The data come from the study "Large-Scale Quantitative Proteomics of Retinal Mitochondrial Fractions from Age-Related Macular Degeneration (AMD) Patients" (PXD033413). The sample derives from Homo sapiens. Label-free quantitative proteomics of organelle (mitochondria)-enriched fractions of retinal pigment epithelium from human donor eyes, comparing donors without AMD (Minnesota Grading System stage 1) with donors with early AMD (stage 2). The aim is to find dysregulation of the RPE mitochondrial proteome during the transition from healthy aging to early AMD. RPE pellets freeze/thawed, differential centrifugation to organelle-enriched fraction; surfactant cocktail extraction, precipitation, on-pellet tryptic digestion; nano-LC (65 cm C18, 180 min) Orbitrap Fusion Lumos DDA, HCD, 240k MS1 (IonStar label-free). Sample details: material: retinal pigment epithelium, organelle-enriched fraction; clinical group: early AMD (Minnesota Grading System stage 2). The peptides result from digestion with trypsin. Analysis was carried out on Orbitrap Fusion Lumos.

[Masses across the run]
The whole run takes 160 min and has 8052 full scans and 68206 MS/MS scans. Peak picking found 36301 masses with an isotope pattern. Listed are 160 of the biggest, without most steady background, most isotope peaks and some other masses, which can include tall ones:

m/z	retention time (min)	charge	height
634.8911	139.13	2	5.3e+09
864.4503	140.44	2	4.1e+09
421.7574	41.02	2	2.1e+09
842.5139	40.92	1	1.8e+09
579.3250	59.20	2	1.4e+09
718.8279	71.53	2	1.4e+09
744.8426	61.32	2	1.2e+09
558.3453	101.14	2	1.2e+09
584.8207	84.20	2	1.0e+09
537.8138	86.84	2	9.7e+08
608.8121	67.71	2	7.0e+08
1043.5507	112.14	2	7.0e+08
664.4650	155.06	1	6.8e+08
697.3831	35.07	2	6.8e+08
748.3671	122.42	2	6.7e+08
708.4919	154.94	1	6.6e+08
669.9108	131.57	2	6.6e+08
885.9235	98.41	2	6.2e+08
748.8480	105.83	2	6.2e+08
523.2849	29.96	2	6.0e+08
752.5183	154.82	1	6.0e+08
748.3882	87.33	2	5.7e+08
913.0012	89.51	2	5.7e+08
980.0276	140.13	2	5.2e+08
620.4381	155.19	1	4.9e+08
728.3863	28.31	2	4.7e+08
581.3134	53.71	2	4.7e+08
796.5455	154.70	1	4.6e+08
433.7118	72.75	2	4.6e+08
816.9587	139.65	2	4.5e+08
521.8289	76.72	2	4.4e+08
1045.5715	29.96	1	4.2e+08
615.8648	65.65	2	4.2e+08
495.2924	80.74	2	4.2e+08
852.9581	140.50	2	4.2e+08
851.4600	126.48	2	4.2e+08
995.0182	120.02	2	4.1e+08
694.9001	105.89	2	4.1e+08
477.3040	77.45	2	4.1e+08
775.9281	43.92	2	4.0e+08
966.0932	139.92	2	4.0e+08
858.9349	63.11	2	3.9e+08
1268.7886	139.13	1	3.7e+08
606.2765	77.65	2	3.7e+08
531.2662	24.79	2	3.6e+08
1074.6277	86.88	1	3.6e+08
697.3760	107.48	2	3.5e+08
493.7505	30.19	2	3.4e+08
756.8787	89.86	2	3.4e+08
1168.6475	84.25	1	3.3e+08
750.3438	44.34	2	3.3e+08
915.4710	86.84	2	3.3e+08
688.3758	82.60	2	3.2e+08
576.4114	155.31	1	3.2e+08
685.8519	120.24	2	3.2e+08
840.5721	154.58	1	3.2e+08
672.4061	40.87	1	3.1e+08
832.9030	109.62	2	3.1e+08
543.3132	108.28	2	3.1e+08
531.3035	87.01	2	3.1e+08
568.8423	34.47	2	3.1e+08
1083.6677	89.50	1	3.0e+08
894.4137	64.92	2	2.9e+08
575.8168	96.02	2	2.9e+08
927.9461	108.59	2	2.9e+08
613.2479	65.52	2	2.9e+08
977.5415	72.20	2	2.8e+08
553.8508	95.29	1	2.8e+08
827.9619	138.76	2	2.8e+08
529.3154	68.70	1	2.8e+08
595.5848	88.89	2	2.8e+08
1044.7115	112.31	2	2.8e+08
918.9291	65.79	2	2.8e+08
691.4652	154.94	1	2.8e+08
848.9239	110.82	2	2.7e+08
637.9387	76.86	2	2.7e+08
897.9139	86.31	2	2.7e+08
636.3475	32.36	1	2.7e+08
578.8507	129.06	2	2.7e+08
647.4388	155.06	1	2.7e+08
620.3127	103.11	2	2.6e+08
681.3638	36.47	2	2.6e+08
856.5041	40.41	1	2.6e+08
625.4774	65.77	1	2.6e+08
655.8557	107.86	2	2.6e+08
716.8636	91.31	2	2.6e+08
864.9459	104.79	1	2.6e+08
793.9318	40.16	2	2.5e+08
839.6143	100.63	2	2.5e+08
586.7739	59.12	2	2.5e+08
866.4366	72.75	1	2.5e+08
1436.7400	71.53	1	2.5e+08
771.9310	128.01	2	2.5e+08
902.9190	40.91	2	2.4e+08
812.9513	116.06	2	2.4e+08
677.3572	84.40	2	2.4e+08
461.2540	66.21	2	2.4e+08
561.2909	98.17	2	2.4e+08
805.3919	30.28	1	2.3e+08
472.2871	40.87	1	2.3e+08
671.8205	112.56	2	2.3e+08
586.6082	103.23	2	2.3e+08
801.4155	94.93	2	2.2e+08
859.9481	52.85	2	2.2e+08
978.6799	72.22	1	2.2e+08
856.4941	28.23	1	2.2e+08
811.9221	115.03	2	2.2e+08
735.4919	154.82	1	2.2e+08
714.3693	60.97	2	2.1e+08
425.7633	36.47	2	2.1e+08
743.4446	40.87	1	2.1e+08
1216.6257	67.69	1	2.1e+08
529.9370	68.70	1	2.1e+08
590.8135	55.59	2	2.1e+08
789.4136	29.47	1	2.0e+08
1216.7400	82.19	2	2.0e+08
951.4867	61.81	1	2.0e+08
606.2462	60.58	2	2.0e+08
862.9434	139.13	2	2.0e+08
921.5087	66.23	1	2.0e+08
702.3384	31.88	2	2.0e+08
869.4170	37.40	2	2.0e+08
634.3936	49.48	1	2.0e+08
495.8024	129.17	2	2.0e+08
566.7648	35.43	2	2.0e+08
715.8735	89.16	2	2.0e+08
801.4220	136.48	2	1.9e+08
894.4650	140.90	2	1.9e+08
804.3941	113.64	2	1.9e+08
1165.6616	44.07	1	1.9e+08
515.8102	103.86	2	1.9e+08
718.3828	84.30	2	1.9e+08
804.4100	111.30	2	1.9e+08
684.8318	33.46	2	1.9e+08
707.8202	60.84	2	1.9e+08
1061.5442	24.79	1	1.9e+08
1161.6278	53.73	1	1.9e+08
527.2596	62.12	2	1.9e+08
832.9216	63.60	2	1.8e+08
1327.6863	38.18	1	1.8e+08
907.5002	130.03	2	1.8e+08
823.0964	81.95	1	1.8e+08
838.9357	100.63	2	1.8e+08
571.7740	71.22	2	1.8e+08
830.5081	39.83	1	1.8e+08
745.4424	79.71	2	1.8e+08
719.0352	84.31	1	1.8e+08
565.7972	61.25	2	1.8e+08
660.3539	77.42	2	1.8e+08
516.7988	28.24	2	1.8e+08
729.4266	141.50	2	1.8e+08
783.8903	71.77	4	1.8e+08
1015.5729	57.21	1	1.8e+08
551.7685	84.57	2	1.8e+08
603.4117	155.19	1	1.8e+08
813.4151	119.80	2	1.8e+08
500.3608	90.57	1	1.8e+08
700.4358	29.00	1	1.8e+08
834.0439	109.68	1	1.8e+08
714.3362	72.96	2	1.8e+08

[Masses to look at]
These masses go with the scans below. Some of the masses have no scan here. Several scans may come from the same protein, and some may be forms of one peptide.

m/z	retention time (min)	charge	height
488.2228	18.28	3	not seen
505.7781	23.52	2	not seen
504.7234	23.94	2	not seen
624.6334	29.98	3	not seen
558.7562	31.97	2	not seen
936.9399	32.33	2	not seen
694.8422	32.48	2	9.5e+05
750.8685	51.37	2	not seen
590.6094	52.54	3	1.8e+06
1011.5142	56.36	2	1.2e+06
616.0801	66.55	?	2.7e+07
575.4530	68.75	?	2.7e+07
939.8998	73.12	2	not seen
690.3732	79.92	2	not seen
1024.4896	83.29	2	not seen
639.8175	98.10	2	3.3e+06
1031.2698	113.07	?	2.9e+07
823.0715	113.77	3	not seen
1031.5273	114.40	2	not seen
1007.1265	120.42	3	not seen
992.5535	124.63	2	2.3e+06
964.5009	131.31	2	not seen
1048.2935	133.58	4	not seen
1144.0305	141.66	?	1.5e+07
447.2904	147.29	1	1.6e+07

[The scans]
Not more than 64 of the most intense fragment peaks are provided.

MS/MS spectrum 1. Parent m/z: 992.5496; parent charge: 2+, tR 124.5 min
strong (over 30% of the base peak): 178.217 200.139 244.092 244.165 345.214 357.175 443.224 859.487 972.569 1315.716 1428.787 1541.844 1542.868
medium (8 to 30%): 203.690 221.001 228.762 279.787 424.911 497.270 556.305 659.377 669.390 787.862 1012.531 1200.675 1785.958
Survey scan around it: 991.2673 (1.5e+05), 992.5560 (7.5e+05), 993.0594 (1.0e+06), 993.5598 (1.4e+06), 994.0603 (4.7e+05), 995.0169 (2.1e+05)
Peptide call: AKNEILDEVISLSQVTPK
Conf.: 99%
Peaks accounted for: 1428.787 y13; 244.165 y2; 859.487 y8; 1315.716 y12; 345.214 y3; 972.569 y9; 200.139 b2; 357.175 NEI internal; 244.092 NE internal; 443.224 b4; 1200.675 y11; 669.390 b6; 1012.531 b9; 556.305 b5; 659.377 y6

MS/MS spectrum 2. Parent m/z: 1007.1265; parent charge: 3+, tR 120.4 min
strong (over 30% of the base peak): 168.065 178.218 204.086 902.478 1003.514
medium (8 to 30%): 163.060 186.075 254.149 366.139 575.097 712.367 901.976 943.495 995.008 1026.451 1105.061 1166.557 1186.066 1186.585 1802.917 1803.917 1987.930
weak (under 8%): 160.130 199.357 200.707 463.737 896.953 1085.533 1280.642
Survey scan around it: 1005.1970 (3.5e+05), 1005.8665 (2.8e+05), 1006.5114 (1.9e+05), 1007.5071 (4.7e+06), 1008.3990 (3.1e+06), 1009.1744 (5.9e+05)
Peptide call: none found

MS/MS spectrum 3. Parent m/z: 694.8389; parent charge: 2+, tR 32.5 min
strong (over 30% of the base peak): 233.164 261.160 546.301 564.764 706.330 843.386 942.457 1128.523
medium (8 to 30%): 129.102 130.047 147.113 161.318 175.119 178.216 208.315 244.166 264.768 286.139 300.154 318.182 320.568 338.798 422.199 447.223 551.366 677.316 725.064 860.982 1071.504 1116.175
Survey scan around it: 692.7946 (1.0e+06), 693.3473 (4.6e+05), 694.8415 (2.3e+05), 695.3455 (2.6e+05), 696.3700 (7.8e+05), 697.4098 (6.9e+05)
Peptide call: FLGEVHC[Carbamidomethyl]GTNVR
Conf.: 99%
Peaks accounted for: 843.386 b7; 706.330 y6; 1128.523 y10; 233.164 a2; 942.457 y8; 564.764 y10^2+; 261.160 b2; 422.199 b7^2+; 447.223 b4; 175.119 y1; 318.182 b3; 1071.504 y9; 300.154 LGE internal; 286.139 GEV internal

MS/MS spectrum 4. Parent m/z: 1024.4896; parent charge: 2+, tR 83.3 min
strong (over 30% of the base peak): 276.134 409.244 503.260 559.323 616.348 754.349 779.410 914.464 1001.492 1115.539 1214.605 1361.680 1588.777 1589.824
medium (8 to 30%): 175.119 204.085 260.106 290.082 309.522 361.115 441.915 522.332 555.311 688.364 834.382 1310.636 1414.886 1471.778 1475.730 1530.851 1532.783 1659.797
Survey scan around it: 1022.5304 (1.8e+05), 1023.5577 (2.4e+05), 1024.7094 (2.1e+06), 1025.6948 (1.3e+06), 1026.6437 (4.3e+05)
Peptide call: VC[Carbamidomethyl]EAGGLFVNSPEEPSLSR
Conf.: 99%
Peaks accounted for: 1361.680 y12; 559.323 y5; 1115.539 y10; 1214.605 y11; 914.464 y8; 1001.492 y9; 1588.777 y15; 688.364 y6; 260.106 b2; 834.382 b8; 175.119 y1; 290.082 C[Carbamidomethyl]E internal

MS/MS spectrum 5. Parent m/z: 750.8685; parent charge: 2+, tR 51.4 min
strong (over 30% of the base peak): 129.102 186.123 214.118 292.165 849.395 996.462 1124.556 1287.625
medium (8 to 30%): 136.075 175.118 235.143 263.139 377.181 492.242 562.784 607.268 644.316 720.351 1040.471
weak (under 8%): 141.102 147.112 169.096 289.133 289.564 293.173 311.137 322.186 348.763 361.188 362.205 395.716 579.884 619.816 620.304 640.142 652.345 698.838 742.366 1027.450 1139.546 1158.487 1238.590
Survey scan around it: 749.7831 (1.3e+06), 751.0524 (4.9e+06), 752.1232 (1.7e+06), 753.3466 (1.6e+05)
Peptide call: NVYKFELDTSER
Conf.: 99%
Peaks accounted for: 996.462 y8; 186.123 a2; 1124.556 y9; 1287.625 y10; 849.395 y7; 292.165 YK internal; 214.118 b2; 492.242 y4; 720.351 y6; 136.075 immonium Y; 377.181 b3; 644.316 y10^2+; 175.118 y1; 235.143 VY-28 internal; 263.139 VY internal; 562.784 y9^2+; 607.268 y5; 652.345 b5

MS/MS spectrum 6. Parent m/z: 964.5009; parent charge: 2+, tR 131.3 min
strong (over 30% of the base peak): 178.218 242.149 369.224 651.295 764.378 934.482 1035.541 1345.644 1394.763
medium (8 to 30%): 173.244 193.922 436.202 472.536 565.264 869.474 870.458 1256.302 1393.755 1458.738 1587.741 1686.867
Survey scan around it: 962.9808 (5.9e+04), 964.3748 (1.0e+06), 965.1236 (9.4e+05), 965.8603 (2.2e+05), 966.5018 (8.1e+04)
Peptide call: LQVELD[Dehydrated]NVTGLLSQSDSK
Conf.: 35%
Peaks accounted for: 242.149 b2; 651.295 y6; 934.482 y9; 1345.644 y13; 1035.541 y10; 764.378 y7; 1686.867 y16; 1458.738 y14; 436.202 y4

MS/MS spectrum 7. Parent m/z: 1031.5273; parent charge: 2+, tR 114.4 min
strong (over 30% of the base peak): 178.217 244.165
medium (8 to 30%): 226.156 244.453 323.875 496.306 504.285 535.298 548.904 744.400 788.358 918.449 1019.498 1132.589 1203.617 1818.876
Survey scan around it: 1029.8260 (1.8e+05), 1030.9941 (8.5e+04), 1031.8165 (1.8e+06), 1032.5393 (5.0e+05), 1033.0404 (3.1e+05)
Peptide call: KFLDGDELTLADC[Carbamidomethyl]NLLPK
Conf.: 90%
Peaks accounted for: 244.165 y2; 1818.876 b16; 1132.589 b10; 504.285 b4; 1203.617 b11; 1019.498 b9; 744.400 y6; 788.358 b14-17^2+; 918.449 b8

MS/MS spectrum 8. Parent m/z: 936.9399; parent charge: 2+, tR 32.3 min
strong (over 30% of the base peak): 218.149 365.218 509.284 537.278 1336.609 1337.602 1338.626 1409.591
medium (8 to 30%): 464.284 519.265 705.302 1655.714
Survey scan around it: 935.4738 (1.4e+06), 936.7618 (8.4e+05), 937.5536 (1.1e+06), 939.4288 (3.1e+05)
Peptide call: LGTQHPESN[Deamidated]SAGNDVFAK
Conf.: 30%
Next best: LGTQHPESNSAGN[Deamidated]DVFAK, probability 20%
Peaks accounted for (best match): 1337.602 y13 13C; 1336.609 y13; 537.278 b5; 365.218 y3; 509.284 a5; 218.149 y2; 1409.591 b14; 705.302 b14^2+; 464.284 y4; 1655.714 b16; 519.265 b5-18

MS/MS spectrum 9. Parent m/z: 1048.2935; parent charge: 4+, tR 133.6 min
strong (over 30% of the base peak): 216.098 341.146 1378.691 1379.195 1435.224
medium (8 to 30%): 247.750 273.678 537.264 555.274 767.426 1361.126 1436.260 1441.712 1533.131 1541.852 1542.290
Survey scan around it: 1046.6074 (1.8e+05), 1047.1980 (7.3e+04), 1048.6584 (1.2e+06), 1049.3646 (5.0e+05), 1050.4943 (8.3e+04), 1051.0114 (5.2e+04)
Peptide call: [Acetyl]-TSQPVPNETIIVLPSNVINFSQAEKPEPTNQGQDSLKK
Conf.: 60%
Peaks accounted for: 1379.195 y25^2+ 13C; 1378.691 y25^2+; 341.146 b3-18; 1435.224 y26^2+; 1441.712 y13; 555.274 b5; 537.264 b5-18

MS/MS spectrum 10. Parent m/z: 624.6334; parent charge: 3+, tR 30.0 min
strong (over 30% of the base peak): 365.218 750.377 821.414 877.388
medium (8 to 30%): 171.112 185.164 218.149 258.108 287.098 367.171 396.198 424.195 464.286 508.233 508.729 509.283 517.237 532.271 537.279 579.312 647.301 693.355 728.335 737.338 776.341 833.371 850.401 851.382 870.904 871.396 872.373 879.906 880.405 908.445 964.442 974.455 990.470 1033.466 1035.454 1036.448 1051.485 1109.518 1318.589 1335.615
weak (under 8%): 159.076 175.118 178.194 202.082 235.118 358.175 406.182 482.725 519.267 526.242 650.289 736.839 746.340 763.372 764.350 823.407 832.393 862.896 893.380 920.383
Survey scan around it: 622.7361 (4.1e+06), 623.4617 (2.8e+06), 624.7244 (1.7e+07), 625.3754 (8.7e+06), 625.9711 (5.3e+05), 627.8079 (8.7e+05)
Peptide call: LGTQHPESNSAGNDVFAK
Conf.: 99%
Peaks accounted for: 750.377 y7; 365.218 y3; 821.414 y8; 1335.615 y13; 880.405 y17^2+ 13C; 218.149 y2; 537.279 b5; 964.442 b9; 908.445 y9; 464.286 y4; 879.906 y17^2+; 693.355 y6; 424.195 GTQH internal; 517.237 b10-18^2+; 1033.466 b10-18; 579.312 y5; 871.396 y17-17^2+; 171.112 b2; 367.171 TQH internal; 1318.589 y13-17; 1051.485 b10; 287.098 GND internal; 509.283 a5; 833.371 b8-17; 737.338 y14^2+ 13C; 850.401 b8; 870.904 y17-18^2+; 1109.518 y11; 746.340 b7-17; 526.242 b10^2+; 519.267 b5-18; 832.393 b8-18; 235.118 HP internal; 763.372 b7; 736.839 y14^2+; 202.082 SN internal; 159.076 GT internal; 482.725 b9^2+

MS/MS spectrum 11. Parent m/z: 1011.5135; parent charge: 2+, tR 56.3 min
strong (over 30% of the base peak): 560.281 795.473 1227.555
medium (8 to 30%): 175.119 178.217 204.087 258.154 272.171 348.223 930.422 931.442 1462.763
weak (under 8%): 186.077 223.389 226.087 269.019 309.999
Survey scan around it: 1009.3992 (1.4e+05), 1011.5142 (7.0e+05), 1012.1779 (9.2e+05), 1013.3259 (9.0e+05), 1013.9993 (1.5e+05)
Peptide call: TRPVILDPAEPTGDVGGGDR
Conf.: 90%
Peaks accounted for: 795.473 b7; 1227.555 y13; 560.281 y6; 1462.763 b14; 175.119 y1; 930.422 y10; 258.154 b2

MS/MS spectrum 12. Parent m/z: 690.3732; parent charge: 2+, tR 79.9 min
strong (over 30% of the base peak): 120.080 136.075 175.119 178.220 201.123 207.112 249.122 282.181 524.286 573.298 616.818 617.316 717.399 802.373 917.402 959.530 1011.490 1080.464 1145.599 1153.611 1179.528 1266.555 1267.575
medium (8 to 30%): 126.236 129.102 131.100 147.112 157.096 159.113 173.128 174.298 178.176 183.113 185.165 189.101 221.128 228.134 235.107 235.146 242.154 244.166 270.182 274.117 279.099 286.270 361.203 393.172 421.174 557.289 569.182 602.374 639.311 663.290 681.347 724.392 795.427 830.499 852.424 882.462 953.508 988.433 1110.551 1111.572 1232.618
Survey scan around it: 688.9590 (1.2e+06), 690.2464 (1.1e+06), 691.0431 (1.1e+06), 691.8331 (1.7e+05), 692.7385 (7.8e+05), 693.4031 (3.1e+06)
Peptide call: GVIVESAYSDIVK
Conf.: 90%
Peaks accounted for: 136.075 immonium Y; 1011.490 y9; 129.102 a2; 270.182 b3; 1110.551 y10; 882.462 y8; 795.427 y7; 724.392 y6; 147.112 y1; 157.096 b2
Another precursor seems to contribute: FSGEELDKLWR, charge 2, m/z 690.35; its peaks: 175.119 y1; 235.107 b2; 421.174 b4; 602.374 y4; 717.399 y5; 959.530 y7; 1145.599 y9

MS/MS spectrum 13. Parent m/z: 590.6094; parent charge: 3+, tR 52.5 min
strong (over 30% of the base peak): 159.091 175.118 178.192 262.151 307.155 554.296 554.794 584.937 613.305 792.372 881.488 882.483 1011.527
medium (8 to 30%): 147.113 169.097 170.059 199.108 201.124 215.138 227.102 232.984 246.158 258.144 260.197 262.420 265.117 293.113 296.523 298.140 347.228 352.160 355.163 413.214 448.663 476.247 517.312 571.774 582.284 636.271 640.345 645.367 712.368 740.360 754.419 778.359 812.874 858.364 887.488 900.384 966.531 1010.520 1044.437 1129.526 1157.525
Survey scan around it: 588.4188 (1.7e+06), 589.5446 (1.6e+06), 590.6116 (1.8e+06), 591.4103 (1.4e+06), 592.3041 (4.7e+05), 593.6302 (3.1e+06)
Peptide call: WC[Carbamidomethyl]ERPEWIHVDSR
Conf.: 99%
Peaks accounted for: 262.151 y2; 159.091 immonium W; 613.305 y5; 792.372 y12^2+; 584.937 parent-17^3+; 307.155 y5^2+; 175.118 y1; 1157.525 b8; 1044.437 b7; 476.247 y4; 858.364 b6; 1129.526 a8; 712.368 y11^2+; 352.160 HVD internal

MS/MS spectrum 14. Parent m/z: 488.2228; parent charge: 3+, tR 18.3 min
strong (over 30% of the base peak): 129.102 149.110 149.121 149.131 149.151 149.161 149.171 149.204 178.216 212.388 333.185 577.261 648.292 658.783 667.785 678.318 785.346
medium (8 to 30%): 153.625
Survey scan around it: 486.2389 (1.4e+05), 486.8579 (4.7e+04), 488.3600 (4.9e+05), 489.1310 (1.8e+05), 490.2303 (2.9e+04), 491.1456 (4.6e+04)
Peptide call: KEQYEHADEASR
Conf.: 90%
Peaks accounted for: 577.261 y5; 648.292 y6; 658.783 y11-18^2+; 667.785 y11^2+; 785.346 y7; 678.318 b5; 333.185 y3

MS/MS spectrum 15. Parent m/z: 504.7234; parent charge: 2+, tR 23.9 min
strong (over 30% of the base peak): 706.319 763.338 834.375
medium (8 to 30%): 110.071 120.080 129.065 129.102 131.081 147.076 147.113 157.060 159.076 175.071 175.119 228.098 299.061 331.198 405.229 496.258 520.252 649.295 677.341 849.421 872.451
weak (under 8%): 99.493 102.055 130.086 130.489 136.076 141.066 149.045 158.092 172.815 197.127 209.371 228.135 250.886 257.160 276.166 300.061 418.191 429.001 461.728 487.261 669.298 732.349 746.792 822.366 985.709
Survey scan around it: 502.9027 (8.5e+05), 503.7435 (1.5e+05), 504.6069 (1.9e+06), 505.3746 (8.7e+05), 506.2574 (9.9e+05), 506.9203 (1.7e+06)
Peptide call: SSAGGEDMVR
Conf.: 99%
Peaks accounted for: 763.338 y7; 834.375 y8; 706.319 y6; 147.076 a2; 157.060 b2-18; 175.071 b2; 228.098 b3-18; 520.252 y4; 175.119 y1; 131.081 SA-28 internal; 129.065 AG internal; 159.076 SA internal; 405.229 y3; 649.295 y5; 102.055 immonium E; 257.160 y2-17; 158.092 y1-17; 141.066 SA-18 internal

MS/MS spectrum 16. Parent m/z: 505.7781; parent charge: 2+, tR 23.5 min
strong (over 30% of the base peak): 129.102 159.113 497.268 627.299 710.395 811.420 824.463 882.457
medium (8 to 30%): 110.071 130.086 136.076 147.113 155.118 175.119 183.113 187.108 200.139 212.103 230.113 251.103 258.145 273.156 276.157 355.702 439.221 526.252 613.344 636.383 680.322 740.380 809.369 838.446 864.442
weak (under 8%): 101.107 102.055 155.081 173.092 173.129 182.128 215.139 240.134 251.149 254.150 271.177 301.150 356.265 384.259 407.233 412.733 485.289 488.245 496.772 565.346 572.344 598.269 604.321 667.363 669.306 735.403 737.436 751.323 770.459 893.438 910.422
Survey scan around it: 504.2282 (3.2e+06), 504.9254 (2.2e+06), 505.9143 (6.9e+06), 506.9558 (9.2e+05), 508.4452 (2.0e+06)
Peptide call: KAAITSYEK
Conf.: 99%
Peaks accounted for: 129.102 y1-18; 882.457 y8; 811.420 y7; 627.299 y5; 497.268 parent-17^2+; 147.113 y1; 864.442 b8; 130.086 y1-17; 740.380 y6; 526.252 y4; 136.076 immonium Y; 439.221 y3; 276.157 y2; 183.113 b2-17; 251.103 SY internal; 200.139 b2; 258.145 y2-18; 254.150 b3-17; 496.772 parent-18^2+; 102.055 immonium E; 735.403 b7; 384.259 b4; 101.107 a1; 182.128 b2-18; 356.265 a4; 271.177 b3; 215.139 IT internal; 572.344 b6
Another precursor seems to contribute: ATGAPGAGPGVR, charge 2, m/z 505.77; its peaks: 173.092 b2; 175.119 y1; 230.113 b3; 301.150 b4; 613.344 y7; 710.395 y8

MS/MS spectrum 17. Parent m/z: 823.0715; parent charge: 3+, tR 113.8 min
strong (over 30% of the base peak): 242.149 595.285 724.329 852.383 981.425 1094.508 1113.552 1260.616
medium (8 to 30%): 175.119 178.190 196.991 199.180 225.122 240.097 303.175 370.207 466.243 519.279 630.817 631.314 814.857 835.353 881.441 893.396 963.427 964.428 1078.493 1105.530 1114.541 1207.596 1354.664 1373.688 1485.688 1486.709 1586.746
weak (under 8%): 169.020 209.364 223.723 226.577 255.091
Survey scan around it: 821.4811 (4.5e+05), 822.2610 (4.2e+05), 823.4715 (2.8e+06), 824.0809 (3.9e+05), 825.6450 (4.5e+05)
Peptide call: LQQLFNHTMFILEQEEYQR
Conf.: 99%
Peaks accounted for: 981.425 y7; 1094.508 y8; 852.383 y6; 724.329 y5; 242.149 b2; 1260.616 b10; 595.285 y4; 1113.552 b9; 175.119 y1; 1207.596 y9; 466.243 y3; 1373.688 b11; 1354.664 y10; 835.353 y6-17; 225.122 b2-17; 370.207 b3; 1586.746 y12; 1485.688 y11; 303.175 y2; 964.428 y7-18 13C; 631.314 b10^2+ 13C; 963.427 y7-18; 630.817 b10^2+

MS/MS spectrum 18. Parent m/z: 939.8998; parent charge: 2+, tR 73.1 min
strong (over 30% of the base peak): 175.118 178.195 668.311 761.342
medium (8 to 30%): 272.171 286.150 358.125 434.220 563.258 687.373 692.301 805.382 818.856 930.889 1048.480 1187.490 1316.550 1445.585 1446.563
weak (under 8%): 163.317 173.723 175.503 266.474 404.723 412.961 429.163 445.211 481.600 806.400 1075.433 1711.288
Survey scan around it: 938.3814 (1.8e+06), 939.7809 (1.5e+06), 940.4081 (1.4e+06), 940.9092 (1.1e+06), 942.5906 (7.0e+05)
Peptide call: [Acetyl]-AEDADMRNELEEMQR
Conf.: 99%
Peaks accounted for: 668.311 y10^2+; 761.342 y12^2+; 175.118 y1; 434.220 y3; 1445.585 b12; 563.258 y4; 818.856 y13^2+; 358.125 b3; 1316.550 b11; 1187.490 b10; 805.382 y6; 1048.480 y8; 930.889 parent-18^2+; 286.150 y2-17; 692.301 y5; 429.163 b4

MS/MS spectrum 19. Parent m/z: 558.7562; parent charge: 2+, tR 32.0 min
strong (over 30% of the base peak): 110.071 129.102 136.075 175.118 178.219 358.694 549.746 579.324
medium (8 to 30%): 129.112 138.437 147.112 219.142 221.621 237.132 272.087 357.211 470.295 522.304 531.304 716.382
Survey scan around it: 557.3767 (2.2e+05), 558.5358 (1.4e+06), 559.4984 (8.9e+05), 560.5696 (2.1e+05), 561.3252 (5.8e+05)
Peptide call: no reliable match

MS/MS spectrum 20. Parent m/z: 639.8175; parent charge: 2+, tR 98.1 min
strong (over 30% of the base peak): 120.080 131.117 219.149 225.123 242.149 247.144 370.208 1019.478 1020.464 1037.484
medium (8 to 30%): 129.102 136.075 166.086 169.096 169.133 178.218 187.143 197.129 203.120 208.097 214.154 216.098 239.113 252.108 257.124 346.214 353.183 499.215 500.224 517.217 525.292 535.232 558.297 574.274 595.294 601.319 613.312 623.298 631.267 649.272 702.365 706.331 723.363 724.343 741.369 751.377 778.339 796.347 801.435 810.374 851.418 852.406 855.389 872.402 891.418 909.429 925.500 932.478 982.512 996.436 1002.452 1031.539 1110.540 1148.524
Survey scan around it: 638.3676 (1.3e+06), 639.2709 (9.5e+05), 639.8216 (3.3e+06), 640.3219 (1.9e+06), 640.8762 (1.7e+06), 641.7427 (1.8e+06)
Relative to scan 17, the neutral mass is about 1188.57 Da lighter. Recurring here: scan 17's b2 and b3. Shifted by that mass: that scan's y10 to 166.086 (y1 here).
Peptide call: LQQLFNHTMF
Conf.: 99%
Peaks accounted for: 242.149 b2; 1020.464 y8-17; 120.080 immonium F; 225.123 b2-17; 1019.478 y8-18; 370.208 b3; 1037.484 y8; 796.347 y6; 909.429 y7; 535.232 y4; 166.086 y1; 649.272 y5; 1148.524 y9-17; 252.108 NH internal; 500.224 FNHT internal; 574.274 y9-18^2+; 239.113 HT internal; 257.124 QQ internal; 982.512 b8; 778.339 y6-18; 214.154 a2; 517.217 y4-18; 891.418 y7-18; 353.183 b3-17; 631.267 y5-18

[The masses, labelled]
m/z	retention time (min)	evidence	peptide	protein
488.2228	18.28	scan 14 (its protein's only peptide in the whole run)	KEQYEHADEASR	BFSP1 (rests on one peptide)
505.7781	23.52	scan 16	KAAITSYEK	FCER1G
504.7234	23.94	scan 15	SSAGGEDMVR	IMPG1
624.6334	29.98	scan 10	LGTQHPESNSAGNDVFAK	CLIC6
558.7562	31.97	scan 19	unknown	-
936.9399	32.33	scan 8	LGTQHPESN[Deamidated]SAGNDVFAK (only a guess)	CLIC6, if the peptide is right
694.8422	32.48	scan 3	FLGEVHC[Carbamidomethyl]GTNVR	PADI2
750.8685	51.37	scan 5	NVYKFELDTSER	RPN2
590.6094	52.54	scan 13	WC[Carbamidomethyl]ERPEWIHVDSR	G6PC3
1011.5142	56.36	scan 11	TRPVILDPAEPTGDVGGGDR	OAS2
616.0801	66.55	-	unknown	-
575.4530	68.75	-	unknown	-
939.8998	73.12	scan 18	[Acetyl]-AEDADMRNELEEMQR	SNAP25
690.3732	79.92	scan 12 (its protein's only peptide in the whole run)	GVIVESAYSDIVK	PPP2R5A (rests on one peptide)
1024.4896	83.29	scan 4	VC[Carbamidomethyl]EAGGLFVNSPEEPSLSR	EPHX2
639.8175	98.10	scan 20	LQQLFNHTMF	MYH9 (or a close relative)
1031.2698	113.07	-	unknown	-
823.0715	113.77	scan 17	LQQLFNHTMFILEQEEYQR	MYH9 (or a close relative)
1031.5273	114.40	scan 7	KFLDGDELTLADC[Carbamidomethyl]NLLPK	CLIC6 (or a close relative)
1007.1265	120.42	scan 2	unknown	-
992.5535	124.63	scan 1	AKNEILDEVISLSQVTPK	OPA1
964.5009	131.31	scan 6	LQVELD[Dehydrated]NVTGLLSQSDSK (only a guess)	MYH9, if the peptide is right
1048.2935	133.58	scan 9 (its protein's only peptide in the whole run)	[Acetyl]-TSQPVPNETIIVLPSNVINFSQAEKPEPTNQGQDSLKK (uncertain)	MS4A6A, if the peptide is right (rests on one peptide)
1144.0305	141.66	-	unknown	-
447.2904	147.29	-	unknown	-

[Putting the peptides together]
- Scans 7 and 10: 2 peptides of Chloride intracellular channel protein 6 (CLIC6, Q96NY7). These scans cover residues 559-576 and 629-646 of its 704 residues. 1 of the peptides could also come from a close relative. Scan 8 may belong here too.
- Scans 17 and 20: 2 peptides of Myosin-9 (MYH9, P35579). These scans cover residues 476-494 of its 1960 residues. Each could also come from a close relative. Scan 6 may belong here too.